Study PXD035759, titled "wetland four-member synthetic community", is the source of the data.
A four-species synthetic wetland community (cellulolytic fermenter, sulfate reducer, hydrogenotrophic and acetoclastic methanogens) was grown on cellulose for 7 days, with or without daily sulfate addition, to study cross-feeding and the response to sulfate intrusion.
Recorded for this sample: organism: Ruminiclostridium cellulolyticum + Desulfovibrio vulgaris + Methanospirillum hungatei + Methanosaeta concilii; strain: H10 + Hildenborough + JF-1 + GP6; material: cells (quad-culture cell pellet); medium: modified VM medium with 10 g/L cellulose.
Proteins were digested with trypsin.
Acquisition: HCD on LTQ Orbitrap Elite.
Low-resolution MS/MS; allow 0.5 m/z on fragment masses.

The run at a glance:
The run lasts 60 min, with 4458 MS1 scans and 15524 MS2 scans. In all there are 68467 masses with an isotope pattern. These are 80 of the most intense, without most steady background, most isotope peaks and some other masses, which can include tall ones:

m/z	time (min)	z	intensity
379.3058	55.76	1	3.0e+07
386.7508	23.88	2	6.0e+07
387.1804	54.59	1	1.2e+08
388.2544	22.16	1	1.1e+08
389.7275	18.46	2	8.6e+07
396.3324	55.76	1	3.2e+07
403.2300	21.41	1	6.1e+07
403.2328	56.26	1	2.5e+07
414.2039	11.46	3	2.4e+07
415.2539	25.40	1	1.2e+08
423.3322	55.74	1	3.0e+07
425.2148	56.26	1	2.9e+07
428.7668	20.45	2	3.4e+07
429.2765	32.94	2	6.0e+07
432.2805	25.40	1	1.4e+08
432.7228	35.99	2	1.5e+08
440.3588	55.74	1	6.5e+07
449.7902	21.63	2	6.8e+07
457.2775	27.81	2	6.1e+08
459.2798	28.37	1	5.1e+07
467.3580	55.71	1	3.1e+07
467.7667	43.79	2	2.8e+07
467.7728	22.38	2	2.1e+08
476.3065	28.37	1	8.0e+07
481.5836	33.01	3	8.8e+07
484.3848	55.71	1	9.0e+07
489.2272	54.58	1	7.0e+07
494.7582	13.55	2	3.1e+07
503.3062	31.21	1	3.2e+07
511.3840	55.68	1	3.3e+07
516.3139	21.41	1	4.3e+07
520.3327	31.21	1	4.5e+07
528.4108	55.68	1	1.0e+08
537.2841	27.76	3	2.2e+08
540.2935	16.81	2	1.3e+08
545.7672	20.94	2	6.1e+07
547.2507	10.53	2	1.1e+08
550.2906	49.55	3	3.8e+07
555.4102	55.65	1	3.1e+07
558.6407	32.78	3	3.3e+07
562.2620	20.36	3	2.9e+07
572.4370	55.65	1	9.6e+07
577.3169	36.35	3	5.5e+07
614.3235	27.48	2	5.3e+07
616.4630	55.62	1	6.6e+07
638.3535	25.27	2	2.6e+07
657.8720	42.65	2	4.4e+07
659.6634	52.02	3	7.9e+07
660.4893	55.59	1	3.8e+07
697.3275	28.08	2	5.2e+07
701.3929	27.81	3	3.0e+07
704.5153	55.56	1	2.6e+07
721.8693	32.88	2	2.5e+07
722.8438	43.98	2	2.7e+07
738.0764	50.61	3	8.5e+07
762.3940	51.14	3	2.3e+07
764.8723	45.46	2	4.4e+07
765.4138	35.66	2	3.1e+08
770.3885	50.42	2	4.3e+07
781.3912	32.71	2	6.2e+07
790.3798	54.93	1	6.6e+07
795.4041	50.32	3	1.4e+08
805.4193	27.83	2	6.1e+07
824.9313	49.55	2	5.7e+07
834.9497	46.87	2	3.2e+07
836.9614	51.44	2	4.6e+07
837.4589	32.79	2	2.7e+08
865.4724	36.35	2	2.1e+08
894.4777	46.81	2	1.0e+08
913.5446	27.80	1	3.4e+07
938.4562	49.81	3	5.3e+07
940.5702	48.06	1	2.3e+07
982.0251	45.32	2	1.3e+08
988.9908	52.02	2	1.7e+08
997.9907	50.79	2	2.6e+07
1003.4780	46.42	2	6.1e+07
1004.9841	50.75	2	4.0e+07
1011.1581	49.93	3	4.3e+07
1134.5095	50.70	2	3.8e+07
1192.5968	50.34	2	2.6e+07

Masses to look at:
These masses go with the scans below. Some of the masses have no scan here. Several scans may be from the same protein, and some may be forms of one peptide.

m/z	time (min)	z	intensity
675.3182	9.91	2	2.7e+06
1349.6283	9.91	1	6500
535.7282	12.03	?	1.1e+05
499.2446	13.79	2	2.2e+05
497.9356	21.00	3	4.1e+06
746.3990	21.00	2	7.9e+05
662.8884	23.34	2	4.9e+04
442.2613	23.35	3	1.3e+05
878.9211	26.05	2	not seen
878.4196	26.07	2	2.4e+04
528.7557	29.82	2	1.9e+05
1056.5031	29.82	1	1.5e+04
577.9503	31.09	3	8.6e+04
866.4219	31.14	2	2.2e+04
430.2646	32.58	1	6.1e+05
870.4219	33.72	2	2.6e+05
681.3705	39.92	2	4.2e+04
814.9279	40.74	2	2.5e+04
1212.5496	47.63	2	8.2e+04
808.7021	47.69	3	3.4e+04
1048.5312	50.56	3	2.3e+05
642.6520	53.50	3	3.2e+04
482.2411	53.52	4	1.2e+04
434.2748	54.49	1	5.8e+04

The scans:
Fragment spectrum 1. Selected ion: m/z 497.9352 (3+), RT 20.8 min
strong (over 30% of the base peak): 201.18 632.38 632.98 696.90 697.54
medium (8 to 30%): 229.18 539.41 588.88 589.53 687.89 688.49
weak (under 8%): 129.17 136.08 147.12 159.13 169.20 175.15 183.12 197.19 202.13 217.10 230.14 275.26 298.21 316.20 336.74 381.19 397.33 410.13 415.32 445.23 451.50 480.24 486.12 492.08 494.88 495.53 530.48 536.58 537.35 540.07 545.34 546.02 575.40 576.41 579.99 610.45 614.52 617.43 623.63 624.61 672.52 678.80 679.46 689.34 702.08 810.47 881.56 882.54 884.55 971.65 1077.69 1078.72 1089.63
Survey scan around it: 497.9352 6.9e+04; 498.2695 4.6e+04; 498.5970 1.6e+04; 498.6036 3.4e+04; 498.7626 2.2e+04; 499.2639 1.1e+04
Leading candidate: VESSTSGLRPGFVR, 0.99
Peak labels:
- y1+, 175.15
- a2+, 201.18
- b2+, 229.18
- b3-H2O+, 298.21
- b3+, 316.20
- y8++, 451.50
- y9++, 494.88
- y10++, 545.34
- y5+, 575.40
- y5+ isotope, 576.41
- y11++, 588.88
- y12++, 632.38
- y13-H2O++, 687.89
- y13++, 696.90

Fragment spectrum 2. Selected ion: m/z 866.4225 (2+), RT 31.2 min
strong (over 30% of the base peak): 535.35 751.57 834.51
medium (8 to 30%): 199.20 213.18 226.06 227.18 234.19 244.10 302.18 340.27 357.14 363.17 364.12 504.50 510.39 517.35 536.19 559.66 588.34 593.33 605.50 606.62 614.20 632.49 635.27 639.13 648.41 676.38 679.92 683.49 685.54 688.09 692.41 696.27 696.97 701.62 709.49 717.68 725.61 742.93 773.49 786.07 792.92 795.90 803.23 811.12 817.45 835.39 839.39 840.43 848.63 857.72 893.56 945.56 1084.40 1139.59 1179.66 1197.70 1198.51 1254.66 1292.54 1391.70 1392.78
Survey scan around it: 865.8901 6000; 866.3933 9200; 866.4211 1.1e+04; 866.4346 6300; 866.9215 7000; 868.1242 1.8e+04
Leading candidate: LVQHDMDASSLPGFSK, 0.99
Peak labels:
- b2+, 213.18
- y2+, 234.19
- y5-H2O+, 517.35
- y5+, 535.35
- y5+ isotope, 536.19
- b5+, 593.33
- y6+, 648.41
- y14-H2O++, 751.57
- b7+, 839.39
- b7+ isotope, 840.43
- precursor-H2O++, 857.72
- y9+, 893.56
- b10+, 1084.40
- y11+, 1139.59
- b11-H2O+, 1179.66
- b11+, 1197.70
- y12+, 1254.66
- y13+, 1391.70
- y13+ isotope, 1392.78

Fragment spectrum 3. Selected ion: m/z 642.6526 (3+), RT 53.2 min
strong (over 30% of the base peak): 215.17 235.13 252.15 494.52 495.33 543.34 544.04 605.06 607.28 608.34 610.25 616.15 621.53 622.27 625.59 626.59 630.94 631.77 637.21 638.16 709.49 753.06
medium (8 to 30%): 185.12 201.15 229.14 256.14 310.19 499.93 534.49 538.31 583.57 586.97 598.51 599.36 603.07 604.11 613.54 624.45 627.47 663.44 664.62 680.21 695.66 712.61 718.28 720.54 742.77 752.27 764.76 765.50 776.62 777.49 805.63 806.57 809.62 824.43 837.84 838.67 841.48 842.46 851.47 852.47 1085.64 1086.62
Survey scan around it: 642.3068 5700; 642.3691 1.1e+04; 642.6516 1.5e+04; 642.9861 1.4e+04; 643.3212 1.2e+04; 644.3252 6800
Leading candidate: NHM(ox)SLLEPHELDALYK, 0.99
Peak labels:
- b2+, 252.15
- y2+, 310.19
- y4+, 494.52
- b9++, 538.31
- y9++, 543.34
- b5+, 599.36
- b10++, 603.07
- y15+++, 605.06
- b13++, 752.27
- y13++, 764.76
- b7-NH3+, 824.43
- y14++, 837.84
- b7+, 841.48
- y7+, 851.47
- y7+ isotope, 852.47
- y9+, 1085.64

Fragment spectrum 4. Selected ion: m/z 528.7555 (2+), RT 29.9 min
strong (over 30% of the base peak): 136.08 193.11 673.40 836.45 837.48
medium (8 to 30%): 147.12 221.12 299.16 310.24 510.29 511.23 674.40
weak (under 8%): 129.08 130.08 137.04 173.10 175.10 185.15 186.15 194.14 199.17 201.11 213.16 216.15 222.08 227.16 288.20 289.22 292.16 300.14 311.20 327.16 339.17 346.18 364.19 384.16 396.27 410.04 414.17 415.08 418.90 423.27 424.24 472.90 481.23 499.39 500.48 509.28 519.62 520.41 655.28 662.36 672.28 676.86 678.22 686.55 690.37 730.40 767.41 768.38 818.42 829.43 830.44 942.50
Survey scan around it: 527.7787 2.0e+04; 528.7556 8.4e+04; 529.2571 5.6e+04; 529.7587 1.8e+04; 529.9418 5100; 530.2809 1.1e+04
Leading candidate: GYYYSLYK, 0.99
Peak labels:
- y1-H2O+, 129.08
- imm. Y, 136.08
- y1+, 147.12
- a2+, 193.11
- b2+, 221.12
- y2-H2O+, 292.16
- y2+, 310.24
- b3+, 384.16
- y3+, 423.27
- y3+ isotope, 424.24
- y4+, 510.29
- y4+ isotope, 511.23
- y5-H2O+, 655.28
- y5+, 673.40
- y5+ isotope, 674.40
- y6-H2O+, 818.42
- y6+, 836.45
- y6+ isotope, 837.48

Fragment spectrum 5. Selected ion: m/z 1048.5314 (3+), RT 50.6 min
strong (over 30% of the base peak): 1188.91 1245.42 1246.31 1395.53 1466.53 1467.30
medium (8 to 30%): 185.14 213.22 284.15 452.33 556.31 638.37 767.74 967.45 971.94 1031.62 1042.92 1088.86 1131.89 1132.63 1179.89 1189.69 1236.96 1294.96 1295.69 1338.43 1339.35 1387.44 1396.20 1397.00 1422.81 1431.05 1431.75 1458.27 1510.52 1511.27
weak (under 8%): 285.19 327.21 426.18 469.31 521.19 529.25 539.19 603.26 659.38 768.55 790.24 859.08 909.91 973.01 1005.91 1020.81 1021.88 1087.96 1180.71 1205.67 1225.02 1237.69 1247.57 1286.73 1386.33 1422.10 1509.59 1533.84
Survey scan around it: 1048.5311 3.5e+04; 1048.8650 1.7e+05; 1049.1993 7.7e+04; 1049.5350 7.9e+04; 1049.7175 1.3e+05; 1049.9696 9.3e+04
Leading candidate: IVAANSVINSLENGLDTNIGEGGDRLSTGEK, 0.99
Peak labels:
- a2+, 185.14
- b2+, 213.22
- b3+, 284.15
- a4+, 327.21
- b5-NH3+, 452.33
- b5+, 469.31
- y5+, 521.19
- b6-NH3+, 539.19
- b6+, 556.31
- y12++, 603.26
- b7-NH3+, 638.37
- y15++, 767.74
- y18++, 909.91
- y19++, 967.45
- y20++, 1031.62
- precursor-H2O+++, 1042.92
- y21++, 1087.96
- y22++, 1131.89
- y23++, 1188.91
- y12+, 1205.67
- y24++, 1245.42
- y25++, 1294.96
- y26++, 1338.43
- y27-H2O++, 1386.33
- y27++, 1395.53
- y28++, 1431.05
- y29++, 1466.53
- y15+, 1533.84

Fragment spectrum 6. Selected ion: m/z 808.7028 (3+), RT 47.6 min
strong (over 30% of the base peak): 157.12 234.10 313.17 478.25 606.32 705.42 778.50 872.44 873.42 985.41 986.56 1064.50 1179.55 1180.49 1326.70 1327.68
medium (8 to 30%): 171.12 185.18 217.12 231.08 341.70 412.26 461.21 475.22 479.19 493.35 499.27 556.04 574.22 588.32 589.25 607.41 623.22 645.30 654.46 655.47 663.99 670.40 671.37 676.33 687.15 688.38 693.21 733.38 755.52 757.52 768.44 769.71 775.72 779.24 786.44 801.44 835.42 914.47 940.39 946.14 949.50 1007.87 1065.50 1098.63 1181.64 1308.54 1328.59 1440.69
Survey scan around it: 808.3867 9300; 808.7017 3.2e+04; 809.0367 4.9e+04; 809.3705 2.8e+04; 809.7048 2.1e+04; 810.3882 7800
Leading candidate: AIQVSEEDILFDDDEVQDESK, 0.99
Peak labels:
- a2+, 157.12
- b2+, 185.18
- y2-NH3+, 217.12
- y2+, 234.10
- b3+, 313.17
- b4+, 412.26
- y4-NH3+, 461.21
- y8++, 475.22
- y4+, 478.25
- y4+ isotope, 479.19
- b5+, 499.27
- y5-H2O+, 588.32
- y5+, 606.32
- y5+ isotope, 607.41
- b11++, 623.22
- y11++, 663.99
- y6+, 705.42
- b7+, 757.52
- b8+, 872.44
- y8+, 949.50
- b9+, 985.41
- b9+ isotope, 986.56
- y9+, 1064.50
- y9+ isotope, 1065.50
- b10+, 1098.63
- y10+, 1179.55
- y10+ isotope, 1180.49
- y11-H2O+, 1308.54
- y11+, 1326.70
- y11+ isotope, 1327.68

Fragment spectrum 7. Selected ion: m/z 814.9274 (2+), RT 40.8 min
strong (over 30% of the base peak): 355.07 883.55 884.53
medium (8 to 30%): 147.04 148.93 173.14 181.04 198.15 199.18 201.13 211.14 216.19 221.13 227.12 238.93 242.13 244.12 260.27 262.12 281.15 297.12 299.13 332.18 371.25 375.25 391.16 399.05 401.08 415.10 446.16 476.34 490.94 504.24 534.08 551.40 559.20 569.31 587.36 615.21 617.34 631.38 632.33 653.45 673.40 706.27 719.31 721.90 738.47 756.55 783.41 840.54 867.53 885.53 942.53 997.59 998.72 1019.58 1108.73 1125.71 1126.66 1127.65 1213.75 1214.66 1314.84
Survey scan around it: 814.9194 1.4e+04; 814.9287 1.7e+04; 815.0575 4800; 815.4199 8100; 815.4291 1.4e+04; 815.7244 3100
Leading candidate: IREEINELEQEVK, 0.40
Peak labels:
- y1+, 147.04
- a2+, 242.13
- a3+, 371.25
- y3+, 375.25
- y9++, 551.40
- y5+, 632.33
- b6-NH3+, 738.47
- b7-NH3+, 867.53
- b7+, 884.53
- b7+ isotope, 885.53
- b8+, 997.59
- b8+ isotope, 998.72
- b9-H2O+, 1108.73
- b9+, 1126.66
- b9+ isotope, 1127.65

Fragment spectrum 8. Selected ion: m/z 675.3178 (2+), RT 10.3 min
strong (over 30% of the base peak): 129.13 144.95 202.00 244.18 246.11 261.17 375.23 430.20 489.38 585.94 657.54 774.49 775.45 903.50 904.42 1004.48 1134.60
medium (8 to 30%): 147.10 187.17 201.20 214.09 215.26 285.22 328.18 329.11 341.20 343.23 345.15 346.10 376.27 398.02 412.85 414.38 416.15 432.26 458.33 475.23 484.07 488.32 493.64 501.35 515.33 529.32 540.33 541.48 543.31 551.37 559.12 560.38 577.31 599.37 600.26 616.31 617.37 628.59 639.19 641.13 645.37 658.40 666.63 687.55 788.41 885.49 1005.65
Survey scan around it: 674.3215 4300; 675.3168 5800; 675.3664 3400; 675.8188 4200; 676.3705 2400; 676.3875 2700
Leading candidate: GSSNTESAQLNNK, 0.99
Peak labels:
- y1-H2O+, 129.13
- b2+, 144.95
- y1+, 147.10
- b3-H2O+, 214.09
- y2-NH3+, 244.18
- y2+, 261.17
- b4-H2O+, 328.18
- b4-NH3+, 329.11
- b4+, 346.10
- y3+, 375.23
- y3+ isotope, 376.27
- b5-NH3+, 430.20
- y4+, 488.32
- y5-NH3+, 599.37
- y5+, 616.31
- b7-H2O+, 645.37
- precursor-H2O++, 666.63
- y6+, 687.55
- y7+, 774.49
- y7+ isotope, 775.45
- y8-H2O+, 885.49
- y8+, 903.50
- y9+, 1004.48
- y9+ isotope, 1005.65

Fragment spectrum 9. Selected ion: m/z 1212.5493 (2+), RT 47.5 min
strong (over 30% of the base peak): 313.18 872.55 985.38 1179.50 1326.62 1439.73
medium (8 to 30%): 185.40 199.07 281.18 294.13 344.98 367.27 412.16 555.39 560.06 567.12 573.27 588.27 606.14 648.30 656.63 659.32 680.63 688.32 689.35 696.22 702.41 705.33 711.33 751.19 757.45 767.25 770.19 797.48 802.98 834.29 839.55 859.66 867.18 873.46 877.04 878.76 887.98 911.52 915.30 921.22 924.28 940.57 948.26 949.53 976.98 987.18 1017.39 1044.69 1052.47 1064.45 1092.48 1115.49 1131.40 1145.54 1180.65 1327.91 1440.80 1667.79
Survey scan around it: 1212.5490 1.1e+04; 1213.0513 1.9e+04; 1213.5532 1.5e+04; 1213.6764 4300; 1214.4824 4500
The same neutral mass as scan 6, at another charge and at about the same time. The peaks in common include that scan's b8+, b9+, y5+, y6+, y8+, y9+, y10+ and y11+.
Leading candidate: AIQVSEEDILFDDDEVQDESK, 0.99
Peak labels:
- b3+, 313.18
- b4+, 412.16
- y5-H2O+, 588.27
- y5+, 606.14
- y6-NH3+, 688.32
- y6+, 705.33
- b7+, 757.45
- y7+, 834.29
- b8+, 872.55
- b8+ isotope, 873.46
- y8+, 949.53
- b9+, 985.38
- y9+, 1064.45
- y10+, 1179.50
- y10+ isotope, 1180.65
- y11+, 1326.62
- y12+, 1439.73
- y12+ isotope, 1440.80
- y14+, 1667.79

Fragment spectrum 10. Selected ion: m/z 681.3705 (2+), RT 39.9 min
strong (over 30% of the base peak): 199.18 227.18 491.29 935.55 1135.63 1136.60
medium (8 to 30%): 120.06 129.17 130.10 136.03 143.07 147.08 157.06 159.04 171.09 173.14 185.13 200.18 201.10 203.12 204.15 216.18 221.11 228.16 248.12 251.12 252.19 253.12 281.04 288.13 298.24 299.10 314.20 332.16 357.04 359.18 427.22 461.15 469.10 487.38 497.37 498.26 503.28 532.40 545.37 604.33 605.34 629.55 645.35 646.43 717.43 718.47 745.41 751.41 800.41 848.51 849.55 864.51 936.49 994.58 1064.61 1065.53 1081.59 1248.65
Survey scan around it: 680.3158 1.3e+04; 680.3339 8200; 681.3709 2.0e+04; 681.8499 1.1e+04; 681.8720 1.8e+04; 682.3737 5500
Leading candidate: LLAESMLINETK, 0.99
Peak labels:
- y1-H2O+, 129.17
- y1+, 147.08
- a2+, 199.18
- b2+, 227.18
- y2+, 248.12
- b3+, 298.24
- y6++ or y3-H2O+, 359.18
- b4+, 427.22
- y4+, 491.29
- y5+, 604.33
- y5+ isotope, 605.34
- b6+, 645.35
- y6+, 717.43
- y6+ isotope, 718.47
- y7+, 848.51
- y7+ isotope, 849.55
- y8+, 935.55
- y8+ isotope, 936.49
- y9+, 1064.61
- y9+ isotope, 1065.53
- y10+, 1135.63
- y10+ isotope, 1136.60
- y11+, 1248.65

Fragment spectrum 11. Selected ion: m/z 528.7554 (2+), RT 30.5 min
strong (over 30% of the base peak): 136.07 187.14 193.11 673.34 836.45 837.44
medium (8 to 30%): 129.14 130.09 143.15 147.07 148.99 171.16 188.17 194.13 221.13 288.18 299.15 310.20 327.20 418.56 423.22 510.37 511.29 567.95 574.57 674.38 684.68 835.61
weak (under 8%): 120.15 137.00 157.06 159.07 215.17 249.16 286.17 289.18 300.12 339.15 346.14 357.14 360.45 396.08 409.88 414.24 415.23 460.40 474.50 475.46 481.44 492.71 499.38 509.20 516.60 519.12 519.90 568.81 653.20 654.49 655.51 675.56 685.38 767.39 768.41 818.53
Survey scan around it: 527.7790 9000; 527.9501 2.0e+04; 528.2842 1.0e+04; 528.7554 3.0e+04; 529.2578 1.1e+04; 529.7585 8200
Same precursor as scan 4. Shared peaks include that scan's b2+, y1+, y2+, y3+, y4+, y5+ and y6+.
Leading candidate: GYYYSLYK, 0.99
Peak labels:
- y1-H2O+, 129.14
- imm. Y, 136.07
- y1+, 147.07
- a2+, 193.11
- b2+, 221.13
- y2+, 310.20
- y3+, 423.22
- y4+, 510.37
- y4+ isotope, 511.29
- precursor-H2O++, 519.90
- y5+, 673.34
- y5+ isotope, 674.38
- y6+, 836.45
- y6+ isotope, 837.44

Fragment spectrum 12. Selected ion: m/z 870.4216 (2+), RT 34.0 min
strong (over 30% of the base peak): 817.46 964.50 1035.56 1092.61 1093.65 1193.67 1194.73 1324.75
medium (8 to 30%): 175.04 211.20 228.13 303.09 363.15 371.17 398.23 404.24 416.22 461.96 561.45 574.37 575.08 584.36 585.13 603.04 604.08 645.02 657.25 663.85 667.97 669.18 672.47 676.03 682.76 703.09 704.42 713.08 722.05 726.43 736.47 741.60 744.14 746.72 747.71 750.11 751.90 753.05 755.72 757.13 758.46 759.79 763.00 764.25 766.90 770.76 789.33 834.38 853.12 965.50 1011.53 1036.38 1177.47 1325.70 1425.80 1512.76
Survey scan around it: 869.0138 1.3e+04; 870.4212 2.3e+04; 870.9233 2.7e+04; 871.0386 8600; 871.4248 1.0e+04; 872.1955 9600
Leading candidate: INSTMTGAFNEGITGAR, 0.99
Peak labels:
- y1+, 175.04
- b2-NH3+, 211.20
- b2+, 228.13
- y3+, 303.09
- b4-H2O+, 398.23
- y4+, 404.24
- b4+, 416.22
- y6+, 574.37
- y15++, 757.13
- b8-H2O+, 758.46
- y8+, 817.46
- y9+, 964.50
- y9+ isotope, 965.50
- y10+, 1035.56
- y10+ isotope, 1036.38
- y11+, 1092.61
- y11+ isotope, 1093.65
- y12+, 1193.67
- y12+ isotope, 1194.73
- y13+, 1324.75
- y13+ isotope, 1325.70
- y14+, 1425.80
- y15+, 1512.76

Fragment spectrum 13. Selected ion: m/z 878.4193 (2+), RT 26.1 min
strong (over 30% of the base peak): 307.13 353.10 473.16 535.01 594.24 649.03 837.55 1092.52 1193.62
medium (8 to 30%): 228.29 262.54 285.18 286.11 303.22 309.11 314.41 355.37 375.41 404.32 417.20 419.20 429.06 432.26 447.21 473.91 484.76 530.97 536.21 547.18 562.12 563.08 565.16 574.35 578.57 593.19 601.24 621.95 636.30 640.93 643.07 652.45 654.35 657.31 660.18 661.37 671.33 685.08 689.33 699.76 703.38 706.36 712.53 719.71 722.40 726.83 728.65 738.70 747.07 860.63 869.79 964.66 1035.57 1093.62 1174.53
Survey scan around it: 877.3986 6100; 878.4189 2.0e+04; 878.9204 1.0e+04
Compared with scan 12, the neutral mass is about 16.00 Da heavier. Shared peaks include scan 12's y3+, y4+, y6+, y9+, y10+, y11+ and y12+.
Leading candidate: INSTM(ox)TGAFNEGITGAR, 0.99
Peak labels:
- y3-H2O+, 285.18
- y3+, 303.22
- y4+, 404.32
- y6+, 574.35
- a6+, 636.30
- y7+ or b7-H2O+, 703.38
- y9+, 964.66
- y10+, 1035.57
- y11+, 1092.52
- y11+ isotope, 1093.62
- y12+, 1193.62

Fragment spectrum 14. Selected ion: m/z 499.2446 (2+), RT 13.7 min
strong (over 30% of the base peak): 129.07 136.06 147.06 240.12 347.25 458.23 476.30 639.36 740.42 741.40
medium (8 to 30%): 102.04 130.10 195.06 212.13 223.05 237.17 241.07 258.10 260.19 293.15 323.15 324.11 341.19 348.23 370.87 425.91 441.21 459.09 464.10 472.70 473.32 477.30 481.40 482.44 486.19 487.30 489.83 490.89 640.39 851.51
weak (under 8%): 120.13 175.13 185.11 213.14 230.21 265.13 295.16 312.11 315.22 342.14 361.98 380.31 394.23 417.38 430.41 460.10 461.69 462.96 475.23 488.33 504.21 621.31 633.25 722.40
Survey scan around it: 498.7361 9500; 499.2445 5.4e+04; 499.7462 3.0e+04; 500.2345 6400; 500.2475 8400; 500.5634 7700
Leading candidate: EQTYESLK, 0.99
Peak labels:
- a1+, 102.04
- y1-H2O+, 129.07
- imm. Y, 136.06
- y1+, 147.06
- a2+, 230.21
- b2-H2O+, 240.12
- b2+, 258.10
- y2+, 260.19
- b3-H2O+, 341.19
- y3+, 347.25
- y6++, 370.87
- y4+, 476.30
- y4+ isotope, 477.30
- b4-H2O+, 504.21
- y5-H2O+, 621.31
- b5-H2O+, 633.25
- y5+, 639.36
- y5+ isotope, 640.39
- y6-H2O+, 722.40
- y6+, 740.42
- y6+ isotope, 741.40
- b7+ or y7-NH3+, 851.51

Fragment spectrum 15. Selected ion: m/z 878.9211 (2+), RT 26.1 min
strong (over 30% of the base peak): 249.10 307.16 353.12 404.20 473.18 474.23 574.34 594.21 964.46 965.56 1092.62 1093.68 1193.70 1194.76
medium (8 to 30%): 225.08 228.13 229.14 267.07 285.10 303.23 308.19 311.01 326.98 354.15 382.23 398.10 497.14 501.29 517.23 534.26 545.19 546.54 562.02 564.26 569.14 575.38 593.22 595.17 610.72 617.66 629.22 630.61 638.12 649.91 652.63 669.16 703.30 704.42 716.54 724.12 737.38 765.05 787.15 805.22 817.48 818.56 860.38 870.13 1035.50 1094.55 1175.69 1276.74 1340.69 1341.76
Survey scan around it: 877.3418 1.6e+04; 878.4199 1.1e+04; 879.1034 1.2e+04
Leading candidate: INSTM(ox)TGAFNEGITGAR as its M+1 isotope, 0.99
Peak labels:
- b2+, 228.13
- y3-H2O+, 285.10
- y3+, 303.23
- y4+, 404.20
- y5+, 517.23
- b5-H2O+, 545.19
- y6+, 574.34
- y6+ isotope, 575.38
- b7-H2O+ or y7+, 703.30
- y15++, 765.05
- y8+, 817.48
- y9+, 964.46
- y9+ isotope, 965.56
- y10+ or b10-H2O+, 1035.50
- y11+, 1092.62
- y11+ isotope, 1093.68
- y12+, 1193.70
- y12+ isotope, 1194.76
- y13+, 1340.69
- y13+ isotope, 1341.76

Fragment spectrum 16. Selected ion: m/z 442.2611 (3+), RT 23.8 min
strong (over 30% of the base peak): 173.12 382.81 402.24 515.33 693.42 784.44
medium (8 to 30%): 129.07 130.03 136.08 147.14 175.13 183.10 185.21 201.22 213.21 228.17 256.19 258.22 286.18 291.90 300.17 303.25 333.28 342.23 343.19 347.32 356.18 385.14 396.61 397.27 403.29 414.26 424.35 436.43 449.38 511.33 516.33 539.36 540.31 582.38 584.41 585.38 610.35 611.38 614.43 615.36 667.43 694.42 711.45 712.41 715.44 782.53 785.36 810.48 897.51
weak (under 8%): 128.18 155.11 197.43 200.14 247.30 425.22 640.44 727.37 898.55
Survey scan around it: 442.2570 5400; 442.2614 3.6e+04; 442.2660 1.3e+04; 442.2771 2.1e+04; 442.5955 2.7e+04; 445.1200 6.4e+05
Leading candidate: ERGPVATVLVQR, 0.99
Peak labels:
- y1+, 175.13
- a2+ or y4++, 258.22
- b2+, 286.18
- y2+, 303.25
- b7-H2O++, 347.32
- b7++, 356.18
- y3+, 402.24
- y3+ isotope, 403.29
- precursor-H2O+++, 436.43
- a5+ or y10-H2O++, 511.33
- y4+, 515.33
- y4+ isotope, 516.33
- b5+, 539.36
- b5+ isotope, 540.31
- b6+, 610.35
- b6+ isotope, 611.38
- y5+, 614.43
- y5+ isotope, 615.36
- b7-H2O+, 693.42
- b7-H2O+ isotope, 694.42
- b7+, 711.45
- b7+ isotope, 712.41
- y6+, 715.44
- b8+, 810.48

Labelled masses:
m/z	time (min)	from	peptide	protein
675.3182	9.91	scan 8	GSSNTESAQLNNK	infB
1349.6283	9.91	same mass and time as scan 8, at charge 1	GSSNTESAQLNNK	infB
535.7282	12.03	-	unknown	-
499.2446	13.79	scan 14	EQTYESLK	MazG family protein (B8I052)
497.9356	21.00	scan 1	VESSTSGLRPGFVR	infB
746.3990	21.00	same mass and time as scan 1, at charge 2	VESSTSGLRPGFVR	infB
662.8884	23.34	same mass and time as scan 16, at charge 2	ERGPVATVLVQR	infB
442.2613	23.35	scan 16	ERGPVATVLVQR	infB
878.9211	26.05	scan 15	INSTM(ox)TGAFNEGITGAR as its M+1 isotope	ABC transporter related (B8I2X8)
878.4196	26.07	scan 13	INSTM(ox)TGAFNEGITGAR	ABC transporter related (B8I2X8)
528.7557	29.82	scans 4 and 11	GYYYSLYK	ABC transporter related (B8I2X8)
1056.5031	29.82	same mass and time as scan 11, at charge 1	GYYYSLYK	ABC transporter related (B8I2X8)
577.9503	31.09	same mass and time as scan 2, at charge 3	LVQHDMDASSLPGFSK	adenosylhomocysteine nucleosidase (B8I1B4)
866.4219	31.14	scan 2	LVQHDMDASSLPGFSK	adenosylhomocysteine nucleosidase (B8I1B4)
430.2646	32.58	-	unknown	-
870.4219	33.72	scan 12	INSTMTGAFNEGITGAR	ABC transporter related (B8I2X8)
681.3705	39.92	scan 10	LLAESMLINETK	adenosylhomocysteine nucleosidase (B8I1B4)
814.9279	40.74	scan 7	IREEINELEQEVK (only a guess)	MazG family protein (B8I052), if the peptide is right
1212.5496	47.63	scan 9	AIQVSEEDILFDDDEVQDESK	infB
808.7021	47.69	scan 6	AIQVSEEDILFDDDEVQDESK	infB
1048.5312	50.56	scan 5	IVAANSVINSLENGLDTNIGEGGDRLSTGEK	ABC transporter related (B8I2X8)
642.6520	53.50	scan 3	NHM(ox)SLLEPHELDALYK	infB
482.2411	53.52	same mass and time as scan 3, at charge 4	NHM(ox)SLLEPHELDALYK	infB
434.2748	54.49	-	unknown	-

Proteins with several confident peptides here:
- Scans 1, 3, 6, 8, 9 and 16: 5 peptides of Translation initiation factor IF-2 (infB, B8I6E7). These scans cover residues 33-48, 136-149, 213-225, 640-660 and 851-862 of its 1161 residues.
- Scans 2 and 10: 2 peptides of adenosylhomocysteine nucleosidase (Ccel_1358, B8I1B4). These scans cover residues 15-26 and 95-110 of its 253 residues.
- Scans 4, 5, 11, 12, 13 and 15: 3 peptides of ABC transporter related (Ccel_1770, B8I2X8). These scans cover residues 204-220, 474-504 and 588-595 of its 610 residues.